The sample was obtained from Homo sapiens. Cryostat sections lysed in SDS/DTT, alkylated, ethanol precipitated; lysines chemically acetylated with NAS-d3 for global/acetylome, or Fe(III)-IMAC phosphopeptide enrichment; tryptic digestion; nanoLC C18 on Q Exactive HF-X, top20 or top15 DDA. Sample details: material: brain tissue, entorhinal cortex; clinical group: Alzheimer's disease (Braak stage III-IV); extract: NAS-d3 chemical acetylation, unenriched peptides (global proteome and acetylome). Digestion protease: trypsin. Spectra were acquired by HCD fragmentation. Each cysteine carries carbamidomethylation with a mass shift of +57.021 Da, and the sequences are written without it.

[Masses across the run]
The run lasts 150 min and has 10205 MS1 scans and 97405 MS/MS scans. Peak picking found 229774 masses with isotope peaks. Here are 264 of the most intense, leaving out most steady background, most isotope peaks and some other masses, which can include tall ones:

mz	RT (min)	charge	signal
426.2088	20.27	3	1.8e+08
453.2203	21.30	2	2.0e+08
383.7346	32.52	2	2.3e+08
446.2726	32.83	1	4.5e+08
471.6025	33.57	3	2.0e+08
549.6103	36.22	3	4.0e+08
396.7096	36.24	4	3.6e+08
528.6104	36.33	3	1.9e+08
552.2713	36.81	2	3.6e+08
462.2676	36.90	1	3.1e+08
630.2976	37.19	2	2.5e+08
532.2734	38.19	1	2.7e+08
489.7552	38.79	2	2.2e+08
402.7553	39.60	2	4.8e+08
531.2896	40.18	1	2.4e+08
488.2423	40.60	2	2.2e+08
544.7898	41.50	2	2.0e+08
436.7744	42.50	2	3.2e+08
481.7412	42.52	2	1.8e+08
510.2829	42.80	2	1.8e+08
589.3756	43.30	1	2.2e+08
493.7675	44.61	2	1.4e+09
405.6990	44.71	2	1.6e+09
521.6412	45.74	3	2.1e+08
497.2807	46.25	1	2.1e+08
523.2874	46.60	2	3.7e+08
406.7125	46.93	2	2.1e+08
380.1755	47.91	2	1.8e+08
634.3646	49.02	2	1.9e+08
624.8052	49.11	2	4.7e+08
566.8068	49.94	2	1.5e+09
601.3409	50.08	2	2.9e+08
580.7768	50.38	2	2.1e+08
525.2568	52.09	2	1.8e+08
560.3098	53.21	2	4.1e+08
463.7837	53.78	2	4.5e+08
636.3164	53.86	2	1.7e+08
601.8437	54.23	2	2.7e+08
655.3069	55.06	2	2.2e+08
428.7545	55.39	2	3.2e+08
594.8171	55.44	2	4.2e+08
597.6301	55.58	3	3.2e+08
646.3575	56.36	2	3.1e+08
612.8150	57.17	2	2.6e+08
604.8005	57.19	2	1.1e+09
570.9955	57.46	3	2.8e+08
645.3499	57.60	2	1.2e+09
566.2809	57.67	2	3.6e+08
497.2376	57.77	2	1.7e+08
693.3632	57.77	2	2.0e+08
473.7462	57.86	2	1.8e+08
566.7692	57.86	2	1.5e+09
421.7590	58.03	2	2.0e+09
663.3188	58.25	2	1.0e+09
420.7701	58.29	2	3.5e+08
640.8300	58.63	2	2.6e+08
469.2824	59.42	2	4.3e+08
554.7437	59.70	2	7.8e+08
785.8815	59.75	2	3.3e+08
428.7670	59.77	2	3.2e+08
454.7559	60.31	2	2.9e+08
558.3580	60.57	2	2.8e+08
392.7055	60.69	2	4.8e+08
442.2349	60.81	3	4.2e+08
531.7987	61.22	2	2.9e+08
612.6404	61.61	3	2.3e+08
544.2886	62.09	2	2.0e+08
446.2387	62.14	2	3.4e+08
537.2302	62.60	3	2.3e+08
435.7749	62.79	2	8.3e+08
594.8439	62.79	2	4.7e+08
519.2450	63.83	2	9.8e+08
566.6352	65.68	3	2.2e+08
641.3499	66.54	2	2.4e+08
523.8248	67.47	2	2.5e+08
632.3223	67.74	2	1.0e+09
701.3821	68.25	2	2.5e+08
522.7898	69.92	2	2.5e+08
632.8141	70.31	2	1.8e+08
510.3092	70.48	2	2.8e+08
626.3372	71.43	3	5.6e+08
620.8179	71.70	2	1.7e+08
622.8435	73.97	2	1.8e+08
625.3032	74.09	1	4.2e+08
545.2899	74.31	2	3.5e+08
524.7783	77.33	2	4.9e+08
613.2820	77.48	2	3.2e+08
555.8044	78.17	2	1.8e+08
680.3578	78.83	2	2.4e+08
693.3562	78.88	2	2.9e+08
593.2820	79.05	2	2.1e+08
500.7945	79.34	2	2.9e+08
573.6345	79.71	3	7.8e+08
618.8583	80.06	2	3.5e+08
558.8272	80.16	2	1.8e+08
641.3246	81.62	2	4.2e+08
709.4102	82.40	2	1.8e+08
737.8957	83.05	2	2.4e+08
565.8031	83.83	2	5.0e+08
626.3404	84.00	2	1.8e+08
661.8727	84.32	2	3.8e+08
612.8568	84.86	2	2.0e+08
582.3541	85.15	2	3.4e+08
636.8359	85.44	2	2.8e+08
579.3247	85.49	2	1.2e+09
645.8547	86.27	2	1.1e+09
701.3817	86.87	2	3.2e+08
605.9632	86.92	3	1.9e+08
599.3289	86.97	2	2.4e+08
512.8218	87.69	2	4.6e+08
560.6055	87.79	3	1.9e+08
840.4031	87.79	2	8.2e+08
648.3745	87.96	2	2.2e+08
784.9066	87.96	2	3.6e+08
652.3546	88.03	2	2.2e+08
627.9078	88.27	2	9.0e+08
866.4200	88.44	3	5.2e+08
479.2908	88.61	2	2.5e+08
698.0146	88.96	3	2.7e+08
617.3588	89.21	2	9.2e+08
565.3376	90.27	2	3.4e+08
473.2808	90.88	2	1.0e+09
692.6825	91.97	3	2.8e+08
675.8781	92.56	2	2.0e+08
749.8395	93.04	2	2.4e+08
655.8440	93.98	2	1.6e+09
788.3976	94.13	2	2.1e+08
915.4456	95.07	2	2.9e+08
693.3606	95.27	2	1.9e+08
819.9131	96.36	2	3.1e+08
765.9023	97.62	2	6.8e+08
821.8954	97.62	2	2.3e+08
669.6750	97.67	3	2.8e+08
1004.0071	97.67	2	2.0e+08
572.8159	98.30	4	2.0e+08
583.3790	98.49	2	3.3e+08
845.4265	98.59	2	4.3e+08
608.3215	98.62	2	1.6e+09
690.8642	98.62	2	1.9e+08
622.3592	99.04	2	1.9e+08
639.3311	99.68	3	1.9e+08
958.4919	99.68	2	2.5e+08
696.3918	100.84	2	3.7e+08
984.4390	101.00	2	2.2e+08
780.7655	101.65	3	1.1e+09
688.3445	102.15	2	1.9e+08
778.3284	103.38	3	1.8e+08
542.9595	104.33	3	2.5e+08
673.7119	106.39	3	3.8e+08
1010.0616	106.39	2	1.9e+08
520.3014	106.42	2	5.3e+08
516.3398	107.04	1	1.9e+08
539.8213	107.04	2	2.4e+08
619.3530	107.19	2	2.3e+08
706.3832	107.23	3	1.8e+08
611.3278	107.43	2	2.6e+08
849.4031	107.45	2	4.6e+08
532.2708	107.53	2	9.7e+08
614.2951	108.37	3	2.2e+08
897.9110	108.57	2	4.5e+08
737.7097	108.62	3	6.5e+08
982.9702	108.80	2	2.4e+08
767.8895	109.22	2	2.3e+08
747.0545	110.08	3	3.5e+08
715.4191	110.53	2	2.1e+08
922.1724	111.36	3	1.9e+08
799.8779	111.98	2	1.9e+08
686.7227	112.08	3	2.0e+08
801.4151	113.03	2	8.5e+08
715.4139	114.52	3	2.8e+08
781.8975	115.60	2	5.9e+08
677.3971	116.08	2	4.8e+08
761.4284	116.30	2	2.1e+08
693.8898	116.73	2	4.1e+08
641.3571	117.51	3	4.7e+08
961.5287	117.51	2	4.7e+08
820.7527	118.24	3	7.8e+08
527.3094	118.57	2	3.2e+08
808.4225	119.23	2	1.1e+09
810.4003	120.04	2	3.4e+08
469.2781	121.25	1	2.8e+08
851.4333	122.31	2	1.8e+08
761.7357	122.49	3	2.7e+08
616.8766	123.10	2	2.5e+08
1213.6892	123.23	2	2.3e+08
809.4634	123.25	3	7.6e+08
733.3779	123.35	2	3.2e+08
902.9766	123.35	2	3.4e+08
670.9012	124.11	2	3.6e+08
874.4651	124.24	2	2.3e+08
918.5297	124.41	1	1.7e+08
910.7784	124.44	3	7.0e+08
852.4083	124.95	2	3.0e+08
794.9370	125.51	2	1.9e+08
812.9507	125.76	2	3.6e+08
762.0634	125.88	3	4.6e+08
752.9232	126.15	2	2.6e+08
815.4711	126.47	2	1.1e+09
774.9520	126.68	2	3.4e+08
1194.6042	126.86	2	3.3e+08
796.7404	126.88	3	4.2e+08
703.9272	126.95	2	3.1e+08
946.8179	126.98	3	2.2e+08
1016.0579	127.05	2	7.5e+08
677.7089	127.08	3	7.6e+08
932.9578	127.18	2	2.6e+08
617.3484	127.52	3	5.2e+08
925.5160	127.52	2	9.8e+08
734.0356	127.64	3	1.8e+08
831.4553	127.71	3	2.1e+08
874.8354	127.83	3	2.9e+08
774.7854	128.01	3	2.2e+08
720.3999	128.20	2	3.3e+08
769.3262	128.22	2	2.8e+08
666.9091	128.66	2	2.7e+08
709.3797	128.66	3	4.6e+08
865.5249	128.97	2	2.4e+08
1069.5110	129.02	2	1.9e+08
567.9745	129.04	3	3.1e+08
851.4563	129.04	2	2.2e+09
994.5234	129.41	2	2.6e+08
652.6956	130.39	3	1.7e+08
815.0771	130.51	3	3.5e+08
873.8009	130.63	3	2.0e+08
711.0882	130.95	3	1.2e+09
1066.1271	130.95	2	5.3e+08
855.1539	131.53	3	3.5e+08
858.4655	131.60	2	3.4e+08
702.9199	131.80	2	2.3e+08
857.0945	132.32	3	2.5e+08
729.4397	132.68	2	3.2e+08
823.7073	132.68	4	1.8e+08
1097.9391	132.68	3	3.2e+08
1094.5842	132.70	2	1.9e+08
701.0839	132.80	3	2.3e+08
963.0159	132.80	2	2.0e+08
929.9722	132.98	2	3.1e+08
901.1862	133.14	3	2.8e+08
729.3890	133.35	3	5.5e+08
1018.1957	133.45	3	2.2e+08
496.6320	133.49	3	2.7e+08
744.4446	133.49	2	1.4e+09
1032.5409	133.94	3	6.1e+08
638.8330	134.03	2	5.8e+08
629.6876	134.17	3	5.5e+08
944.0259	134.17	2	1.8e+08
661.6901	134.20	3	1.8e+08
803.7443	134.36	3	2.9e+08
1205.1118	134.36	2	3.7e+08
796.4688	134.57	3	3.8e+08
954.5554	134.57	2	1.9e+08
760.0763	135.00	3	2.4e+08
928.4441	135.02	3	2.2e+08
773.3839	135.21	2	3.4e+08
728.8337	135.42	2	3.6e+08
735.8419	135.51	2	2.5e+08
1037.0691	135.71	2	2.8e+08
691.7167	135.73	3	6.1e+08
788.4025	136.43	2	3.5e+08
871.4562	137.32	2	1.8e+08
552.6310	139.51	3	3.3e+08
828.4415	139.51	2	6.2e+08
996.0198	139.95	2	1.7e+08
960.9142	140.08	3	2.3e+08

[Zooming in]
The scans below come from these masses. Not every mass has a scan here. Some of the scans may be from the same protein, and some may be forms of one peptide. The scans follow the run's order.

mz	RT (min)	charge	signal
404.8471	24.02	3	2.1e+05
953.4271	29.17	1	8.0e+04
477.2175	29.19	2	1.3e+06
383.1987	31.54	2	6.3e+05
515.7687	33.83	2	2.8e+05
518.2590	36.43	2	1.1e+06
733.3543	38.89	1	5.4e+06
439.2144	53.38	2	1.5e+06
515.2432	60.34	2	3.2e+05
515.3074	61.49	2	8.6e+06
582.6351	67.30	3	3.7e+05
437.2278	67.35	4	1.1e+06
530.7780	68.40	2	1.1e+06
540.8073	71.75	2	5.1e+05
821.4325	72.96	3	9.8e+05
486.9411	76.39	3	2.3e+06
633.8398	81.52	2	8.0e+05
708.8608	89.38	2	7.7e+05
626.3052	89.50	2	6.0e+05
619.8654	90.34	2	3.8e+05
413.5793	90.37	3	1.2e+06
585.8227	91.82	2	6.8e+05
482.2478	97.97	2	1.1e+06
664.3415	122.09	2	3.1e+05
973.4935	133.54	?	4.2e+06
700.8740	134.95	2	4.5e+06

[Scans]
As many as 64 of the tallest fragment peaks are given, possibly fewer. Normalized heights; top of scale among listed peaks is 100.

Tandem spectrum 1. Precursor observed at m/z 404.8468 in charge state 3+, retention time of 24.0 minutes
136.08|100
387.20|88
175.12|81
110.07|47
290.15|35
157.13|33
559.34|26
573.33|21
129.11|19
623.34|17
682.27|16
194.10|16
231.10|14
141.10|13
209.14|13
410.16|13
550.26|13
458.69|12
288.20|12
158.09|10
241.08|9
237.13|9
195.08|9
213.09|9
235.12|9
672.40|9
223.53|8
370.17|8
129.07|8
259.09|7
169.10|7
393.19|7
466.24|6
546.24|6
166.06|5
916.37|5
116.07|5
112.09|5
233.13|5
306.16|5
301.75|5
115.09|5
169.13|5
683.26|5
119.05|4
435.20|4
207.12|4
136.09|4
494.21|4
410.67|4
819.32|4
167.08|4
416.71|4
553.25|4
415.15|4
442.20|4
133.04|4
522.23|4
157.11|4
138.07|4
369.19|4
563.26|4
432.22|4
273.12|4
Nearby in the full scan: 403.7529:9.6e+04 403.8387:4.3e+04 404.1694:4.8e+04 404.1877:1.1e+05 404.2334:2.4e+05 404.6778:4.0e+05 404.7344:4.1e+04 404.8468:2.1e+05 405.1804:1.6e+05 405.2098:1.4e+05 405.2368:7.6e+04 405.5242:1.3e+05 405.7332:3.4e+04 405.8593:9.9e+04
Matches:
1) GAPAPHCEMSR | high, 99%
From: Tapasin (TAPBP, O15533)
Fragment assignments: imm H = 110.07; imm R-NH3 = 112.09; b2 = 129.07; imm C(cam) = 133.04; y1-H2O = 157.11; y1-NH3 = 158.09; y1 = 175.12; y3 = 393.19; y6++ = 410.16; b8++ = 410.67; y7++ = 458.69; y8++ = 494.21; y4 = 522.23; y5 = 682.27; y6 = 819.32; y7 = 916.37

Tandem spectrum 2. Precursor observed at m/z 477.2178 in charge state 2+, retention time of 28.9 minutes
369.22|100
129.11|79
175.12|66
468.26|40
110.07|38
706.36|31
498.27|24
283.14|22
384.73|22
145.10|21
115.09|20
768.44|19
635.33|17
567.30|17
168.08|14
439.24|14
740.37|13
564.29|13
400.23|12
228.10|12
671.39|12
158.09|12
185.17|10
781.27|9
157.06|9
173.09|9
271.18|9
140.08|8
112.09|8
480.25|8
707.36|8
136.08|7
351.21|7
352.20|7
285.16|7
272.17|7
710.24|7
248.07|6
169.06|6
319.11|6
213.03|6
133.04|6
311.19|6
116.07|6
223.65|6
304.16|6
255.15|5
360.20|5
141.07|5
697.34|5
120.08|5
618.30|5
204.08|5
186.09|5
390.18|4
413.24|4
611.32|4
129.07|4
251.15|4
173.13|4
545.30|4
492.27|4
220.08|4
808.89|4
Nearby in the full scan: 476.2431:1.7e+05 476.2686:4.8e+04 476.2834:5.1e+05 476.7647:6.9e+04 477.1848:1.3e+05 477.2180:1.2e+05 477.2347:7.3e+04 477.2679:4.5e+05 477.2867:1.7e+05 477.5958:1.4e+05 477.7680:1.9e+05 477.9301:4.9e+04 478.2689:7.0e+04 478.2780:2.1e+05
Matches:
1) SCAAGFGQR | high, 99%
From: Dynactin subunit 1 (DCTN1, Q14203)
Fragment assignments: imm R-NH3 = 112.09; imm F = 120.08; imm C(cam) = 133.04; y1-NH3 = 158.09; y1 = 175.12; a2 = 220.08; b2 = 248.07; b3 = 319.11; y3 = 360.20; y5 = 564.29; y6-NH3 = 618.30; y6 = 635.33; y7 = 706.36

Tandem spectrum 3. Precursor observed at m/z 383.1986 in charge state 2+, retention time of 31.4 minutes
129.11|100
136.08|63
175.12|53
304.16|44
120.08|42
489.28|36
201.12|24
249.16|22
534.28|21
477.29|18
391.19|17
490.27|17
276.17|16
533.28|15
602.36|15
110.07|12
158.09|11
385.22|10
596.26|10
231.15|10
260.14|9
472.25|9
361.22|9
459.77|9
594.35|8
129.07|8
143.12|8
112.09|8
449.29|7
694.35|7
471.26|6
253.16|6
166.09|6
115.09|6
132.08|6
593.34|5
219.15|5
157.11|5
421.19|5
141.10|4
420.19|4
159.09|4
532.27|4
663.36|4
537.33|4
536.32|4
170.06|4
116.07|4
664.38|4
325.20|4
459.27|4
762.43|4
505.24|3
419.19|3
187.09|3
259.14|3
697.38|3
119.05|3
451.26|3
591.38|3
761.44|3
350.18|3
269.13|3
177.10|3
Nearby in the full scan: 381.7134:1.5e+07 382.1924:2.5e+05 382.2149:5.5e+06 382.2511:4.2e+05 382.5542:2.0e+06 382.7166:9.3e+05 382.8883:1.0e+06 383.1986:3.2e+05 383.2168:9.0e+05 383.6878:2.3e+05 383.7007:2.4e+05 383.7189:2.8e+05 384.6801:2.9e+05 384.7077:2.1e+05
Matches:
1) AGFVSER | high, 99%
From: Myotubularin-related protein 5 (SBF1, O95248) (or a close relative)
Fragment assignments: imm R-NH3 = 112.09; imm F = 120.08; b2 = 129.07; y1-H2O = 157.11; y1-NH3 = 158.09; y1 = 175.12; y2 = 304.16; y3 = 391.19; y4-H2O = 472.25; y4 = 490.27; y6 = 694.35

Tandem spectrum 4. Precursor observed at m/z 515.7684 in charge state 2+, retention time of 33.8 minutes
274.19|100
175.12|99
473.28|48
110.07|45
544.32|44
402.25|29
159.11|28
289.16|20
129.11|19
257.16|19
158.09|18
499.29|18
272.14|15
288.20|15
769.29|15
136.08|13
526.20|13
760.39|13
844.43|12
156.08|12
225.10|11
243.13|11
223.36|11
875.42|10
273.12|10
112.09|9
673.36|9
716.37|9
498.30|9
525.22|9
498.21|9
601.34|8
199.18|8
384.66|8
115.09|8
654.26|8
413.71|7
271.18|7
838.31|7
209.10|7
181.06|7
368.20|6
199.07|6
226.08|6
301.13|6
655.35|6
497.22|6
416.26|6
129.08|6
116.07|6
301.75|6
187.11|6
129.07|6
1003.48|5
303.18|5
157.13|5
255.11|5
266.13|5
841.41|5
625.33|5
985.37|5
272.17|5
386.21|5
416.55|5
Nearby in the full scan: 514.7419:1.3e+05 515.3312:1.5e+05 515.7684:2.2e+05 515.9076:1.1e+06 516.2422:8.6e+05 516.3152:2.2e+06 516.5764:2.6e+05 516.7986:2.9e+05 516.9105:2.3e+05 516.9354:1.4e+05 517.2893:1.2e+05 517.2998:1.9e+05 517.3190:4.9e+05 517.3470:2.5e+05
Matches:
1) SVQDNALQR | high, 99%
From: Myotubularin-related protein 5 (SBF1, O95248)
Fragment assignments: imm R-NH3 = 112.09; y1-NH3 = 158.09; a2 = 159.11; y1 = 175.12; b2 = 187.11; y2 = 303.18; y7-H2O++ = 413.71; y3 = 416.26; y5 = 601.34; y6 = 716.37; y7 = 844.43

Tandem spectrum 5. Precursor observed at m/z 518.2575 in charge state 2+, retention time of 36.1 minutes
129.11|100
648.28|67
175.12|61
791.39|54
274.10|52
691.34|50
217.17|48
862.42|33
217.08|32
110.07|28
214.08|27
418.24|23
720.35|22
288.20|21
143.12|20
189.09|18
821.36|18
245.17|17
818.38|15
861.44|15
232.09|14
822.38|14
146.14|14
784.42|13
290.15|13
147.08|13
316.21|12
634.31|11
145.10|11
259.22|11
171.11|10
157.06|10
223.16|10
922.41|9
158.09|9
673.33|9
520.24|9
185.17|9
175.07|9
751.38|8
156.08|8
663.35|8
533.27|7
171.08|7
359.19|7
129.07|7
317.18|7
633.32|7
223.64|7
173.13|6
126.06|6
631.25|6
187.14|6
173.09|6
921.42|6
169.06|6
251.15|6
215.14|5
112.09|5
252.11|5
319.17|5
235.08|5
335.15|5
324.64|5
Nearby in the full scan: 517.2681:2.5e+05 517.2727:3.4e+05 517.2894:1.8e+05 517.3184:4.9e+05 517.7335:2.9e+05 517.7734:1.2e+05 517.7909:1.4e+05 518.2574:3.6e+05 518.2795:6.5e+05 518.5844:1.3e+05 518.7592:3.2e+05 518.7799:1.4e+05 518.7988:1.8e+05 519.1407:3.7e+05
Matches:
1) SSGLGTDVGSR | high, 99%
From: Myotubularin-related protein 5 (SBF1, O95248)
Fragment assignments: imm R-NH3 = 112.09; a2 = 147.08; b2-H2O = 157.06; y1-NH3 = 158.09; b2 = 175.07; y1 = 175.12; b3-H2O = 214.08; b3 = 232.09; internal GTD = 274.10; y3 = 319.17; y4 = 418.24; y5 = 533.27; y7-H2O = 673.33; y7 = 691.34; y9 = 861.44

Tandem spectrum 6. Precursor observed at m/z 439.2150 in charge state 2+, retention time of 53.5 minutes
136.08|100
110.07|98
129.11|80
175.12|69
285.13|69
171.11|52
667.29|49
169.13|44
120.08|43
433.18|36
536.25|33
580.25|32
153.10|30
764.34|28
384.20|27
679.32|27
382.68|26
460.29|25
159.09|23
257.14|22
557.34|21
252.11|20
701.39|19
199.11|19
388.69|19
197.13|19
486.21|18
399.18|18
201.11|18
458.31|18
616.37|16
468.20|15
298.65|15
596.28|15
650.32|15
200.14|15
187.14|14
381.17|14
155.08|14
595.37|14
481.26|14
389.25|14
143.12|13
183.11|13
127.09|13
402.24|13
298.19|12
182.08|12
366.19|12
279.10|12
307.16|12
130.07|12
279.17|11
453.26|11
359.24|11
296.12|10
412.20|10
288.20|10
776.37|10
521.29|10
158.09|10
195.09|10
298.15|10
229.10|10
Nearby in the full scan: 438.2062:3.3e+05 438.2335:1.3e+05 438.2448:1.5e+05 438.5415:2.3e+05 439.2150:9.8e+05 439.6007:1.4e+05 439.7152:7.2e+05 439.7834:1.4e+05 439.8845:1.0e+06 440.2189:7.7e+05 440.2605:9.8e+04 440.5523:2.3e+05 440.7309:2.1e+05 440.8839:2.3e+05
Matches:
1) TPVFHNY | fairly high, 90%
From: Myotubularin-related protein 5 (SBF1, O95248)
Fragment assignments: imm H = 110.07; imm F = 120.08; imm Y = 136.08; a2 = 171.11; y1 = 182.08; b2 = 199.11; y2-NH3 = 279.10; y2 = 296.12; internal VFH = 384.20; y6++ = 388.69; internal FHN = 399.18; y3 = 433.18; internal PVFH = 481.26; y4 = 580.25; y5 = 679.32; y6 = 776.37

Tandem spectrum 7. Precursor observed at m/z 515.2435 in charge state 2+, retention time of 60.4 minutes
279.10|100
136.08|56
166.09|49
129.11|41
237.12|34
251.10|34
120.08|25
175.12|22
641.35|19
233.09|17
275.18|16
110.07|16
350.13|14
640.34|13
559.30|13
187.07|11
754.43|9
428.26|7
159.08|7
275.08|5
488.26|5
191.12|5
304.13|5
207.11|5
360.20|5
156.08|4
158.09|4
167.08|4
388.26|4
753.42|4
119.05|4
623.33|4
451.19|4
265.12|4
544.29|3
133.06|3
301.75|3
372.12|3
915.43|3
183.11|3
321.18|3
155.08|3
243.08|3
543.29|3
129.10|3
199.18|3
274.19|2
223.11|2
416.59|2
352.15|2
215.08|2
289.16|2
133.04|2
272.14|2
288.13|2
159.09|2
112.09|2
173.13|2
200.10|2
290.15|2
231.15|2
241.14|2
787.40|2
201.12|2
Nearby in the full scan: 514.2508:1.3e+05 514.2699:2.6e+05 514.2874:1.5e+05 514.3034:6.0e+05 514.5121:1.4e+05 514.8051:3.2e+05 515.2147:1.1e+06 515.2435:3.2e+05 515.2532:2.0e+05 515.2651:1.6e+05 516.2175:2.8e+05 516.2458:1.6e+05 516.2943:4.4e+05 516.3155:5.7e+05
Matches:
1) (pyro)-QMEVAQANR | fairly high, 90%
From: Dynactin subunit 1 (DCTN1, Q14203)
Fragment assignments: imm R-NH3 = 112.09; y1-NH3 = 158.09; y1 = 175.12; a2 = 215.08; b2 = 243.08; y2-NH3 = 272.14; y2 = 289.16; y6-NH3++ = 321.18; y3 = 360.20; b3 = 372.12; y4 = 488.26; y5 = 559.30; y6-NH3 = 641.35; y7 = 787.40

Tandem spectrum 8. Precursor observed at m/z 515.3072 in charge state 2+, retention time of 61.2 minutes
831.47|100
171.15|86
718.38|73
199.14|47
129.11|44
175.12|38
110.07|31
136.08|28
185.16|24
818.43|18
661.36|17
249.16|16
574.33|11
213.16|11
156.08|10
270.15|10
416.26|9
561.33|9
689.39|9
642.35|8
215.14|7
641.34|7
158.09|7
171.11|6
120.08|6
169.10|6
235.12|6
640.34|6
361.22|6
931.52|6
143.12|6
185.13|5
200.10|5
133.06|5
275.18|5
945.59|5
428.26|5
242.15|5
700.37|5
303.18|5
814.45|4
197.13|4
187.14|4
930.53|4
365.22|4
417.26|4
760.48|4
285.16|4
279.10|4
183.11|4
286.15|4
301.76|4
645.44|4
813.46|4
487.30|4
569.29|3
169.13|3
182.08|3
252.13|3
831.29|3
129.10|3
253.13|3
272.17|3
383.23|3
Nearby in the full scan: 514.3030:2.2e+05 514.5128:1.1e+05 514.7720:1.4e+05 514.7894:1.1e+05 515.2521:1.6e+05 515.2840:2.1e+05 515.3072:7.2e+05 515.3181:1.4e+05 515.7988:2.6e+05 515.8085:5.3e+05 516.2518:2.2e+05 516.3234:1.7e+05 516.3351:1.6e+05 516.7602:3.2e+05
Matches:
1) VVLGSSALQR | high, 99%
From: NADH-ubiquinone oxidoreductase 75 kDa subunit, mitochondrial (NDUFS1, P28331)
Fragment assignments: internal LG-CO = 143.12; y1-NH3 = 158.09; internal LG = 171.11; a2 = 171.15; y1 = 175.12; internal AL = 185.13; internal VL-CO = 185.16; b2 = 199.14; internal VL = 213.16; internal LQ = 242.15; y2-NH3 = 286.15; y2 = 303.18; y3 = 416.26; y4 = 487.30; y5 = 574.33; y6 = 661.36; y7-H2O = 700.37; y7 = 718.38; y8-H2O = 813.46; y8-NH3 = 814.45; y8 = 831.47; y9 = 930.53

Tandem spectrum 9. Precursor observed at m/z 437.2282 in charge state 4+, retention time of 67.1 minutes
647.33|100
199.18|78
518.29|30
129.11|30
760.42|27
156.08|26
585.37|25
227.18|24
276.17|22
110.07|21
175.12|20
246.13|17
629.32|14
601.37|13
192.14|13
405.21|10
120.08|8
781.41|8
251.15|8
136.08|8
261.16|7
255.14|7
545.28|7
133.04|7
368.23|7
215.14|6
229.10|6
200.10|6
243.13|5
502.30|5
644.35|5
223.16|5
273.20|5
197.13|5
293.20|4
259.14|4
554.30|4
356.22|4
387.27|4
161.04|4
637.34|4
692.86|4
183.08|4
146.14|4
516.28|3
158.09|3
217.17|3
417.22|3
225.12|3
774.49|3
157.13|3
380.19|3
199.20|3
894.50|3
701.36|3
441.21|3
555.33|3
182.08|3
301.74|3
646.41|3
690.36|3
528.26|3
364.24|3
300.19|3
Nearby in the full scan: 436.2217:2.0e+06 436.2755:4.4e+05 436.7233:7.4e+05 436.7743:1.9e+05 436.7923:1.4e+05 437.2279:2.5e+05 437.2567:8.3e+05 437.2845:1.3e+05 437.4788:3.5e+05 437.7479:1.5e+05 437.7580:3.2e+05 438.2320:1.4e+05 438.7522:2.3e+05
Matches:
1) CLAQELHLHVQQNR | high, 99%
From: Myotubularin-related protein 5 (SBF1, O95248)
Fragment assignments: imm H = 110.07; a1 = 133.04; y1-NH3 = 158.09; y1 = 175.12; a2 = 246.13; y3 = 417.22; y8++ = 516.28; y4-NH3 = 528.26; y4 = 545.28; y10++ = 637.34; y5 = 644.35; y11-NH3++ = 692.86; y11++ = 701.36; y6 = 781.41; y7 = 894.50

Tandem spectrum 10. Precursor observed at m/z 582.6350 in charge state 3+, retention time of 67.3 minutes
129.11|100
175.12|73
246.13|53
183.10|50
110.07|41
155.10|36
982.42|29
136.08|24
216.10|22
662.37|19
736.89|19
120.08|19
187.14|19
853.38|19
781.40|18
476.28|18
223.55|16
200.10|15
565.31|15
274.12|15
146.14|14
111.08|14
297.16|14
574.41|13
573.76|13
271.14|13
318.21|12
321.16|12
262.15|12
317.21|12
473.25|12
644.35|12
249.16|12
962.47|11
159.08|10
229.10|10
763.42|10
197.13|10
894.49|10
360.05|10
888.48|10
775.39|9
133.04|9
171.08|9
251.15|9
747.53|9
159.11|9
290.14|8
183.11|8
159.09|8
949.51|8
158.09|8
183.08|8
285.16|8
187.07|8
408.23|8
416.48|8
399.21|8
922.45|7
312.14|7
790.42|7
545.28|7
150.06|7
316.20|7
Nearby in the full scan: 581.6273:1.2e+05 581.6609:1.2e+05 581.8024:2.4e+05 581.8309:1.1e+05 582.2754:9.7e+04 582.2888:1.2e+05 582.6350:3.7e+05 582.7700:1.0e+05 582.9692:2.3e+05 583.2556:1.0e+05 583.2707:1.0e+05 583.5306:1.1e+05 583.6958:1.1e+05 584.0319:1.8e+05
The same neutral mass as scan 9, in a different charge state and at about the same time. Recurring here: scan 9's y1, y4, y5, y6 and y7.
Matches:
1) CLAQELHLHVQQNR | fairly high, 90%
From: Myotubularin-related protein 5 (SBF1, O95248)
Fragment assignments: imm H = 110.07; a1 = 133.04; y1-NH3 = 158.09; y1 = 175.12; a2 = 246.13; b2 = 274.12; y3-H2O = 399.21; y4 = 545.28; y5 = 644.35; y12++ = 736.89; y6 = 781.40; y7 = 894.49

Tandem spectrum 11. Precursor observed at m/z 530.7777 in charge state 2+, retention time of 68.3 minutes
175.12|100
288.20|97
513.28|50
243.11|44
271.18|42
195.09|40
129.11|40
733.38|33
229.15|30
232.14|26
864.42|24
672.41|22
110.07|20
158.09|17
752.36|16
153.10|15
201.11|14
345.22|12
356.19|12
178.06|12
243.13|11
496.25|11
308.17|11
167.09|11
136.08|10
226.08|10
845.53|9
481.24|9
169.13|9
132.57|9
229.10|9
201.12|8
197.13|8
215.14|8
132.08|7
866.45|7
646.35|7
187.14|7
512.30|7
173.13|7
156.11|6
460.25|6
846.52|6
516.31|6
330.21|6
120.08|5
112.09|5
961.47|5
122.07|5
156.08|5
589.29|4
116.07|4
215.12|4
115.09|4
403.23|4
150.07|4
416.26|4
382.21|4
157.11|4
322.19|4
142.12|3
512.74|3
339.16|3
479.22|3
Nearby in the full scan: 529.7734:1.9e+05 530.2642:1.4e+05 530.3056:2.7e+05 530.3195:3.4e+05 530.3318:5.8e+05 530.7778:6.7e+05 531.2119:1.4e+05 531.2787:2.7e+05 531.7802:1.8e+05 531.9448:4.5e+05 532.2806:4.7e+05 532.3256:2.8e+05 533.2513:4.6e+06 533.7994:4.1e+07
Matches:
1) VPMSSVDLGR | high, 99%
From: Synaptotagmin-5 (SYT5, O00445)
Fragment assignments: imm R-NH3 = 112.09; y1-H2O = 157.11; y1-NH3 = 158.09; a2 = 169.13; y1 = 175.12; b2 = 197.13; y2-NH3 = 215.12; y2 = 232.14; y3 = 345.22; y4 = 460.25; y9++ = 481.24; y6 = 646.35; y7 = 733.38; y8 = 864.42

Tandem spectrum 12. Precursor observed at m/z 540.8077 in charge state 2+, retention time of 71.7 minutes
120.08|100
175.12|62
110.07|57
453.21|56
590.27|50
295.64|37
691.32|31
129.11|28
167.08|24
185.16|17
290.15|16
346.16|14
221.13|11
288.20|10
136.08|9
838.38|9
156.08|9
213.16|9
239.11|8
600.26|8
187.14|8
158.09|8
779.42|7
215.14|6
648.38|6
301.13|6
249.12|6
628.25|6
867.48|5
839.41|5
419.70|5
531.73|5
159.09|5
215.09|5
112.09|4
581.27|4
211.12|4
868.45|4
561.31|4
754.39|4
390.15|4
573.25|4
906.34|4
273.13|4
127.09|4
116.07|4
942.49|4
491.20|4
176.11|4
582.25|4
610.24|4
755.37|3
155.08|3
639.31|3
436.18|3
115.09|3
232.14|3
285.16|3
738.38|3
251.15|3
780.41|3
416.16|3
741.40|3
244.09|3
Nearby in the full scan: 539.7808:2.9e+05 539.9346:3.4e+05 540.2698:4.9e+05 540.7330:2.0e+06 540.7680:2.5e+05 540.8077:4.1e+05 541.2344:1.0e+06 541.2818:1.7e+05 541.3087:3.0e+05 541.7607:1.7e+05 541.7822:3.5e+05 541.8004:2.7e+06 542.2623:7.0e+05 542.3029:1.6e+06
Matches: none found

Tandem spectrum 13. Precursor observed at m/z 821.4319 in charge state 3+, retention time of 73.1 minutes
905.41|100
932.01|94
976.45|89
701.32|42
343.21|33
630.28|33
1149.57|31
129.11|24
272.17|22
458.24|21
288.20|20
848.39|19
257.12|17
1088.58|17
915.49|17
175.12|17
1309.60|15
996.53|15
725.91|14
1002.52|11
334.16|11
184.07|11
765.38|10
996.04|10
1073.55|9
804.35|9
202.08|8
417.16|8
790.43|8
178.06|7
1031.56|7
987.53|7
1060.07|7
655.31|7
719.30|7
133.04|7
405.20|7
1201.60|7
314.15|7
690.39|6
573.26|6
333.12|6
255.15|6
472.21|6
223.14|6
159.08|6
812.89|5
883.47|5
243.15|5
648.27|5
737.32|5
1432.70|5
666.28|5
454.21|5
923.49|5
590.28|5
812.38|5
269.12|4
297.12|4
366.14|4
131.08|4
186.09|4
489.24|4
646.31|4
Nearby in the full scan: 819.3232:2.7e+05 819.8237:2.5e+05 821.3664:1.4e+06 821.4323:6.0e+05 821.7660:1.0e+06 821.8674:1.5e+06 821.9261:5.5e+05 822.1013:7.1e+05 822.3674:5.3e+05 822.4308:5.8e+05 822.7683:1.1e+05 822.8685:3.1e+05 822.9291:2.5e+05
Matches:
1) SAQGGAQPSVEAPAAPRPTATQLTR | fairly high, 90%
From: Mitochondrial glutamate carrier 1 (SLC25A22, Q9H936)
Fragment assignments: a2 = 131.08; b2 = 159.08; y1 = 175.12; internal GGA = 186.09; internal AQG = 257.12; b3-H2O = 269.12; internal AQGG = 314.15; b6-H2O = 454.21; b6 = 472.21; y13++ = 690.39; y14++ = 725.91; y17++ = 883.47; y18-NH3++ = 923.49; y18++ = 932.01; y19-NH3++ = 987.53; y19++ = 996.04; y19++ 13C = 996.53; y20++ = 1031.56; y21++ = 1060.07; y22++ = 1088.58

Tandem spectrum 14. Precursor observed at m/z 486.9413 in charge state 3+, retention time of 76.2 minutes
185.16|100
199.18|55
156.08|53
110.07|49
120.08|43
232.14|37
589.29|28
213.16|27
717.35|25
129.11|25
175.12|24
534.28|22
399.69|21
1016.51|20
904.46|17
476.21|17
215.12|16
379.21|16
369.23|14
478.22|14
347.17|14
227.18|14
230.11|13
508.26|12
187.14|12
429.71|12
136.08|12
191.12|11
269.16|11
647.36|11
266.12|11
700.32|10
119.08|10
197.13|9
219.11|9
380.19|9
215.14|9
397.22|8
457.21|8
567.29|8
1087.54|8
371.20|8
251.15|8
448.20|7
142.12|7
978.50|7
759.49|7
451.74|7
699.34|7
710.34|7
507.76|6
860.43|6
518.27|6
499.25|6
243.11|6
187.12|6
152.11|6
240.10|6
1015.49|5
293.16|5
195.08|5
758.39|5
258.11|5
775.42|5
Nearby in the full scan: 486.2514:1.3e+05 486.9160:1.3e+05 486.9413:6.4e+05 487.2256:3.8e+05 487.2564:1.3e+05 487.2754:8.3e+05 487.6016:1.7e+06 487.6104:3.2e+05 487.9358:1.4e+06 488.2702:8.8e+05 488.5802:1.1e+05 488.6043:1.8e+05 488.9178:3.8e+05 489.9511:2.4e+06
Matches:
1) LVLTQEQLHQLH | high, 99%
From: Dynactin subunit 1 (DCTN1, Q14203)
Fragment assignments: imm H = 110.07; y1 = 156.08; a2 = 185.16; b2 = 213.16; y2-H2O = 251.15; y2 = 269.16; y3-H2O = 379.21; y3-NH3 = 380.19; y3 = 397.22; internal QEQL = 499.25; y8-H2O++ = 507.76; y8-NH3++ = 508.26; y4 = 534.28; y9++ = 567.29; y5 = 647.36; y6-NH3 = 758.39; y6 = 775.42; y7 = 904.46; y8-NH3 = 1015.49

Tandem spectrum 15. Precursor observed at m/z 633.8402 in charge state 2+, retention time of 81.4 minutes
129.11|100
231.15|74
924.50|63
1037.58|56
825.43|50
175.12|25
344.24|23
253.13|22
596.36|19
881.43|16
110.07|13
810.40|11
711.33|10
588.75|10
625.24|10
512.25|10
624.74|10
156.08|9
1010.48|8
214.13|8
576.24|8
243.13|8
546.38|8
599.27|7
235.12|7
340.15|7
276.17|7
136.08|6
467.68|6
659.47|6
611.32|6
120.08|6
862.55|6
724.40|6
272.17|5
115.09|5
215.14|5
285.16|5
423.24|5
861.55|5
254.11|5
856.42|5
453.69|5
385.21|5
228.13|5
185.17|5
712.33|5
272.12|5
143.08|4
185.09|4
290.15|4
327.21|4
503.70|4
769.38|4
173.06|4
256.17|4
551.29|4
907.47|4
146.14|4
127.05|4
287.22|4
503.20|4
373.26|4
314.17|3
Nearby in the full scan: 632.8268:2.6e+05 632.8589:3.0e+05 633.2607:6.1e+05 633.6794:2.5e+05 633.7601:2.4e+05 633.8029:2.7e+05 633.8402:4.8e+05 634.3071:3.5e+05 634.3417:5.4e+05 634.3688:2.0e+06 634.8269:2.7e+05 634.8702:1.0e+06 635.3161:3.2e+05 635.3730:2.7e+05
Matches:
1) GTPSSLLVSTAPH | medium, 65%
2) something unlisted | very low, 35%
From: Myotubularin-related protein 5 (SBF1, O95248), if the peptide is right
Fragment assignments: imm H = 110.07; y1 = 156.08; a3 = 228.13; y2-H2O = 235.12; y2 = 253.13; y5 = 512.25; y6 = 611.32; y7 = 724.40

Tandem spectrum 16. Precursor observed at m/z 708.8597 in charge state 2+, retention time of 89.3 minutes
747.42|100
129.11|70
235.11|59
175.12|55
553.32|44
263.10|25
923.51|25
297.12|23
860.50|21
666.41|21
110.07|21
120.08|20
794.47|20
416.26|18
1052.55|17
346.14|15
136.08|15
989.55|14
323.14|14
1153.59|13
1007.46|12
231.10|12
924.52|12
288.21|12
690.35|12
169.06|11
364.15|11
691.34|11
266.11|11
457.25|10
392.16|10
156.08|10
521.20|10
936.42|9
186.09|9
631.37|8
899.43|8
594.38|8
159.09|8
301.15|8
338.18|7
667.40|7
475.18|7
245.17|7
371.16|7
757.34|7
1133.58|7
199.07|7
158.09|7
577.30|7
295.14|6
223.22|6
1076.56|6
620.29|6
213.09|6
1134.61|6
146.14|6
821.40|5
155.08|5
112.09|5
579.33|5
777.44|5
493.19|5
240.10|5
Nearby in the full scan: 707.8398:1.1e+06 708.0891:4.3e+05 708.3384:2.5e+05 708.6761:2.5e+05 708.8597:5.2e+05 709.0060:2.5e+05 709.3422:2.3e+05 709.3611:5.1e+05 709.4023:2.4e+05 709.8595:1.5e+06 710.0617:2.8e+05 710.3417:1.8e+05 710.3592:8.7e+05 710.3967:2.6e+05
Matches:
1) EGPGSELPAGALYR | high, 99%
From: Dynactin subunit 1 (DCTN1, Q14203)
Fragment assignments: imm R-NH3 = 112.09; imm Y = 136.08; y1-NH3 = 158.09; b2-H2O = 169.06; y1 = 175.12; b3-H2O = 266.11; b4-H2O = 323.14; y2 = 338.18; internal PGSE = 371.16; y5 = 579.33; y7 = 747.42; y8 = 860.50; y9 = 989.55

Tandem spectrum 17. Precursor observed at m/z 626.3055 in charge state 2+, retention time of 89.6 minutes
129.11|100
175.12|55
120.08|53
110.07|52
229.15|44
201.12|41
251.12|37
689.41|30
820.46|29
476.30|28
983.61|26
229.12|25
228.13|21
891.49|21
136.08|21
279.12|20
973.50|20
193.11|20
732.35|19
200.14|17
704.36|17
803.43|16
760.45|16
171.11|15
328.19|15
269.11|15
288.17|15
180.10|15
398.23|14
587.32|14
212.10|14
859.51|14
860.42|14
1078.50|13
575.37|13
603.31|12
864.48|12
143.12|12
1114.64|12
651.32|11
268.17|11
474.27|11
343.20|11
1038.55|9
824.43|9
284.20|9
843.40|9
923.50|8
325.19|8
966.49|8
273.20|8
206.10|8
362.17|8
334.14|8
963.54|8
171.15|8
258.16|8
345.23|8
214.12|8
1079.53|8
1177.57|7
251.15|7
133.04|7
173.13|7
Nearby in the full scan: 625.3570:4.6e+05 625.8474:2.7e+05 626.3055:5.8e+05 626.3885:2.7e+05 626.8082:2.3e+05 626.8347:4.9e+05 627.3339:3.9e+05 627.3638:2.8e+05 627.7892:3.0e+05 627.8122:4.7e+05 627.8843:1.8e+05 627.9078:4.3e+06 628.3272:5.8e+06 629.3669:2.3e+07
Matches:
1) MFLQEEAIDR | high, 99%
From: Sorting nexin-12 (SNX12, Q9UMY4)
Fragment assignments: imm F = 120.08; y1 = 175.12; a2 = 251.12; b2 = 279.12; y4 = 474.27; y5 = 603.31; y6 = 732.35; y7 = 860.42; y8 = 973.50

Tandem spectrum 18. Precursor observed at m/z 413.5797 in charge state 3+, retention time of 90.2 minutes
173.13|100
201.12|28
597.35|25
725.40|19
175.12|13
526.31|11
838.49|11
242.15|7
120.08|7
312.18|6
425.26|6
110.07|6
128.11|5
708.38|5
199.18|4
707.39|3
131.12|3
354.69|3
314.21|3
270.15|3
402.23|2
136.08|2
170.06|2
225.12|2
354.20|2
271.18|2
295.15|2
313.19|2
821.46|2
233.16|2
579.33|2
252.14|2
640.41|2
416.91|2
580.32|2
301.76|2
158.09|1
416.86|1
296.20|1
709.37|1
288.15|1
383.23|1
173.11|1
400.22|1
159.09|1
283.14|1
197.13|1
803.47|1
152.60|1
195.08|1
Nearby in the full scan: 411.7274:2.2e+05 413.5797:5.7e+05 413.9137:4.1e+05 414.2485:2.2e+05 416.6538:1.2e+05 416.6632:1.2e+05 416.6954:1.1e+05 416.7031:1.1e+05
Matches:
1) SLSLLQATLHR | high, 99%
From: Dynactin subunit 1 (DCTN1, Q14203)
Fragment assignments: imm H = 110.07; y1-NH3 = 158.09; a2 = 173.13; y1 = 175.12; b2 = 201.12; internal LQ = 242.15; b3-H2O = 270.15; b3 = 288.15; y2-NH3 = 295.15; internal LSL-H2O = 296.20; y2 = 312.18; internal LQA = 313.19; internal LSL = 314.21; y6-H2O++ = 354.20; y6-NH3++ = 354.69; b4-H2O = 383.23; y3 = 425.26; y4 = 526.31; y5-H2O = 579.33; y5-NH3 = 580.32; y5 = 597.35; y6-H2O = 707.39; y6-NH3 = 708.38; y6 = 725.40; y7-NH3 = 821.46; y7 = 838.49

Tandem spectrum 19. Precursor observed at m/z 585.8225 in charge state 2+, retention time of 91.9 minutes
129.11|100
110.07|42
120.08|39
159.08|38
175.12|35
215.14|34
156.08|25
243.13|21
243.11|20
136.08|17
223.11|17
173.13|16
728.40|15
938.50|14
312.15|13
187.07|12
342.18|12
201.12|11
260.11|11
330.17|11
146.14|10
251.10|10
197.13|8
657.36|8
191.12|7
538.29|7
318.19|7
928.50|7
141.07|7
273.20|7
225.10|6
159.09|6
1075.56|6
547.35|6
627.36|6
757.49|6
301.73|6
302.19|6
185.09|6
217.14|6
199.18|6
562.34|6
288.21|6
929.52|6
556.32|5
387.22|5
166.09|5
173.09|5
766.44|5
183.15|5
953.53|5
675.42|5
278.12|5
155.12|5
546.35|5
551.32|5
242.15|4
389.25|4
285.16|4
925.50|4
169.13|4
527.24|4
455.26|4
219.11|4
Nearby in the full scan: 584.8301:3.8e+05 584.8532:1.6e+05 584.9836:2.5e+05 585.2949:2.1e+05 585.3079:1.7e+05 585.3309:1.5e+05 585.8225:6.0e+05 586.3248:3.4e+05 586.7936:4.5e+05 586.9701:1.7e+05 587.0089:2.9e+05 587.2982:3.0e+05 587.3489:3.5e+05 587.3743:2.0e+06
Matches:
1) LESIATTLVSH | high, 99%
From: Rabankyrin-5 (ANKFY1, Q9P2R3)
Fragment assignments: imm H = 110.07; y1 = 156.08; a2 = 215.14; y2-H2O = 225.10; y2 = 243.11; b2 = 243.13; b3-H2O = 312.15; b3 = 330.17; y3 = 342.18; y4 = 455.26; y5 = 556.32; y6 = 657.36; y7 = 728.40; y9 = 928.50

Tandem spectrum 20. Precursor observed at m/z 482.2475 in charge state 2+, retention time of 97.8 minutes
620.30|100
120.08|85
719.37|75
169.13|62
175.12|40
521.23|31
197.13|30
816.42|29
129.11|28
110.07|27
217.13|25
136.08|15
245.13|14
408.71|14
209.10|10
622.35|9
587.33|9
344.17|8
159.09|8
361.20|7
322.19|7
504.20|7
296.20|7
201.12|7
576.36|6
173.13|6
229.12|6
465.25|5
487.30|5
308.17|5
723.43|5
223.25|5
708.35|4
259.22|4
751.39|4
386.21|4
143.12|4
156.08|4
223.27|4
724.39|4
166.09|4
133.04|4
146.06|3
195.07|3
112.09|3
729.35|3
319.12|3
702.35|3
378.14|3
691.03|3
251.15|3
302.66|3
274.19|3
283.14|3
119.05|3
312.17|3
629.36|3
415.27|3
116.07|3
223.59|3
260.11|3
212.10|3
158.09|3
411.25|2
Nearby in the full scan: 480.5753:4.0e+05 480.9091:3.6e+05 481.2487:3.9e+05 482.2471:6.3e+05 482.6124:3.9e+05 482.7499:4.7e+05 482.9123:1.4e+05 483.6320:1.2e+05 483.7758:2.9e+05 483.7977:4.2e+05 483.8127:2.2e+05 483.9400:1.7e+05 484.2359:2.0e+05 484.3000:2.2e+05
Matches:
1) FPVVCWR | high, 99%
From: Myotubularin-related protein 5 (SBF1, O95248)
Fragment assignments: imm R-NH3 = 112.09; imm F = 120.08; imm C(cam) = 133.04; y1-NH3 = 158.09; imm W = 159.09; internal PV-CO = 169.13; y1 = 175.12; internal PV = 197.13; a2 = 217.13; b2 = 245.13; internal VC = 260.11; internal PVV = 296.20; y2-NH3 = 344.17; y2 = 361.20; y6++ = 408.71; y3-NH3 = 504.20; y3 = 521.23; y4 = 620.30; y5 = 719.37; y6 = 816.42

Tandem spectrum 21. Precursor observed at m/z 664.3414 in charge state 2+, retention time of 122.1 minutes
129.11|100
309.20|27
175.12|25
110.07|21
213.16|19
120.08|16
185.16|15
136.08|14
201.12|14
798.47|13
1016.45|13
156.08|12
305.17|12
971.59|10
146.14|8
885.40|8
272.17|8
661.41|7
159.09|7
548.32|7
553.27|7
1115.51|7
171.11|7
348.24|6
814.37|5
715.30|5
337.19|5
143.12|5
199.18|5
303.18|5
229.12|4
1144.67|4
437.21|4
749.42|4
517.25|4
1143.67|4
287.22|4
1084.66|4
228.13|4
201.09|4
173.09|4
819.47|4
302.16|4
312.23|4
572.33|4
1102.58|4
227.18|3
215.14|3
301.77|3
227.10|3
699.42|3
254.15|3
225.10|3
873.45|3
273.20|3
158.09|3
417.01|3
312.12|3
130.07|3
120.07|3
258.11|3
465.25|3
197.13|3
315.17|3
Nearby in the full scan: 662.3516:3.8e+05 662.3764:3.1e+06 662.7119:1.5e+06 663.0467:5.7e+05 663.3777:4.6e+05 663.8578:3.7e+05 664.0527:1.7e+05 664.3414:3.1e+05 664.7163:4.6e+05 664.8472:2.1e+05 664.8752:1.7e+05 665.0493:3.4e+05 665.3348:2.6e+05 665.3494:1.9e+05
Matches:
1) VLVMAVYDFDR | high, 99%
From: Synaptotagmin-5 (SYT5, O00445)
Fragment assignments: imm F = 120.08; imm Y = 136.08; y1-NH3 = 158.09; y1 = 175.12; a2 = 185.16; b2 = 213.16; b3 = 312.23; y3 = 437.21; y5 = 715.30; y6 = 814.37; b8-H2O = 873.45; y7 = 885.40; y8 = 1016.45; y9 = 1115.51

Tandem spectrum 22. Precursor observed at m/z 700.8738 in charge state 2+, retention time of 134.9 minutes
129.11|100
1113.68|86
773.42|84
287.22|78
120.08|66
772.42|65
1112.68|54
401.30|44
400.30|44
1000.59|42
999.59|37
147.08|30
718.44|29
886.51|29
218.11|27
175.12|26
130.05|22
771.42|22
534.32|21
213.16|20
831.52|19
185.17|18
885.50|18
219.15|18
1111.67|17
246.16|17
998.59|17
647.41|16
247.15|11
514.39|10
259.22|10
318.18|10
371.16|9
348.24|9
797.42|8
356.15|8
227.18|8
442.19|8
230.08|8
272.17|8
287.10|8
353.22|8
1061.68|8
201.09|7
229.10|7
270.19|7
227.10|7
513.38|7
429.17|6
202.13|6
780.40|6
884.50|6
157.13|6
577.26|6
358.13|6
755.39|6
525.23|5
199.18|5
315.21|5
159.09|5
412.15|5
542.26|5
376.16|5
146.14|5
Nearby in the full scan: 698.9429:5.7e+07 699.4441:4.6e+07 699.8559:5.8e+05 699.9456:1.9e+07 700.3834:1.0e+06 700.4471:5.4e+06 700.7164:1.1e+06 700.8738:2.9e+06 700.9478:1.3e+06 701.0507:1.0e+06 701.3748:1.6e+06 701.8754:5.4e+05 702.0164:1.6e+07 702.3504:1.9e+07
Matches:
1) NDGAAILAAVSSIAQ | fairly high, 90%
From: NADH-ubiquinone oxidoreductase 75 kDa subunit, mitochondrial (NDUFS1, P28331)
Fragment assignments: y1-NH3 = 130.05; y1 = 147.08; y2-NH3 = 201.09; y2 = 218.11; b2 = 230.08; b3 = 287.10; b4 = 358.13; b5-NH3 = 412.15; b5 = 429.17; b6-NH3 = 525.23; b6 = 542.26; b9 = 797.42

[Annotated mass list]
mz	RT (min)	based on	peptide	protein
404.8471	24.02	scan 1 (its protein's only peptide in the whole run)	GAPAPHCEMSR	TAPBP (rests on one peptide)
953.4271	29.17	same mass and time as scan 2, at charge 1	SCAAGFGQR	DCTN1
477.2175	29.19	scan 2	SCAAGFGQR	DCTN1
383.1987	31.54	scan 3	AGFVSER	SBF1 (or a close relative)
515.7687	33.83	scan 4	SVQDNALQR	SBF1
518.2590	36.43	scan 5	SSGLGTDVGSR	SBF1
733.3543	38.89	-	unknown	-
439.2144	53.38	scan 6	TPVFHNY	SBF1
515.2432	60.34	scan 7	(pyro)-QMEVAQANR	DCTN1
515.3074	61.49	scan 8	VVLGSSALQR	NDUFS1
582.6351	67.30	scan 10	CLAQELHLHVQQNR	SBF1
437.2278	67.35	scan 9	CLAQELHLHVQQNR	SBF1
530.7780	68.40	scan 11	VPMSSVDLGR	SYT5
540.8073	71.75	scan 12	unknown	-
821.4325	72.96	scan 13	SAQGGAQPSVEAPAAPRPTATQLTR	SLC25A22
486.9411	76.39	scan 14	LVLTQEQLHQLH	DCTN1
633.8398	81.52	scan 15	GTPSSLLVSTAPH (uncertain)	SBF1, if the peptide is right
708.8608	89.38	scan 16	EGPGSELPAGALYR	DCTN1
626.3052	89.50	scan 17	MFLQEEAIDR	SNX12
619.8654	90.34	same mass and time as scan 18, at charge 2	SLSLLQATLHR	DCTN1
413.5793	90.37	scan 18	SLSLLQATLHR	DCTN1
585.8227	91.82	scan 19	LESIATTLVSH	ANKFY1
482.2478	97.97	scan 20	FPVVCWR	SBF1
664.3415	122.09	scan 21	VLVMAVYDFDR	SYT5
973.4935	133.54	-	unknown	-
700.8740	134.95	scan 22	NDGAAILAAVSSIAQ	NDUFS1

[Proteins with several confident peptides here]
- Scans 2, 7, 14, 16 and 18: 5 peptides of Dynactin subunit 1 (DCTN1, Q14203). These scans cover residues 575-583, 659-669, 1137-1150, 1251-1259 and 1262-1273 of its 1278 residues.
- Scans 3, 4, 5, 6, 9, 10 and 20: 6 peptides of Myotubularin-related protein 5 (SBF1, O95248). These scans cover residues 427-433, 601-614, 1175-1183, 1193-1199, 1288-1298 and 1565-1571 of its 1868 residues. 1 of the peptides could also come from a close relative. Scan 15 may belong here too.
- Scans 8 and 22: 2 peptides of NADH-ubiquinone oxidoreductase 75 kDa subunit, mitochondrial (NDUFS1, P28331). These scans cover residues 474-498 of its 727 residues.
- Scans 11 and 21: 2 peptides of Synaptotagmin-5 (SYT5, O00445). These scans cover residues 190-200 and 212-221 of its 386 residues.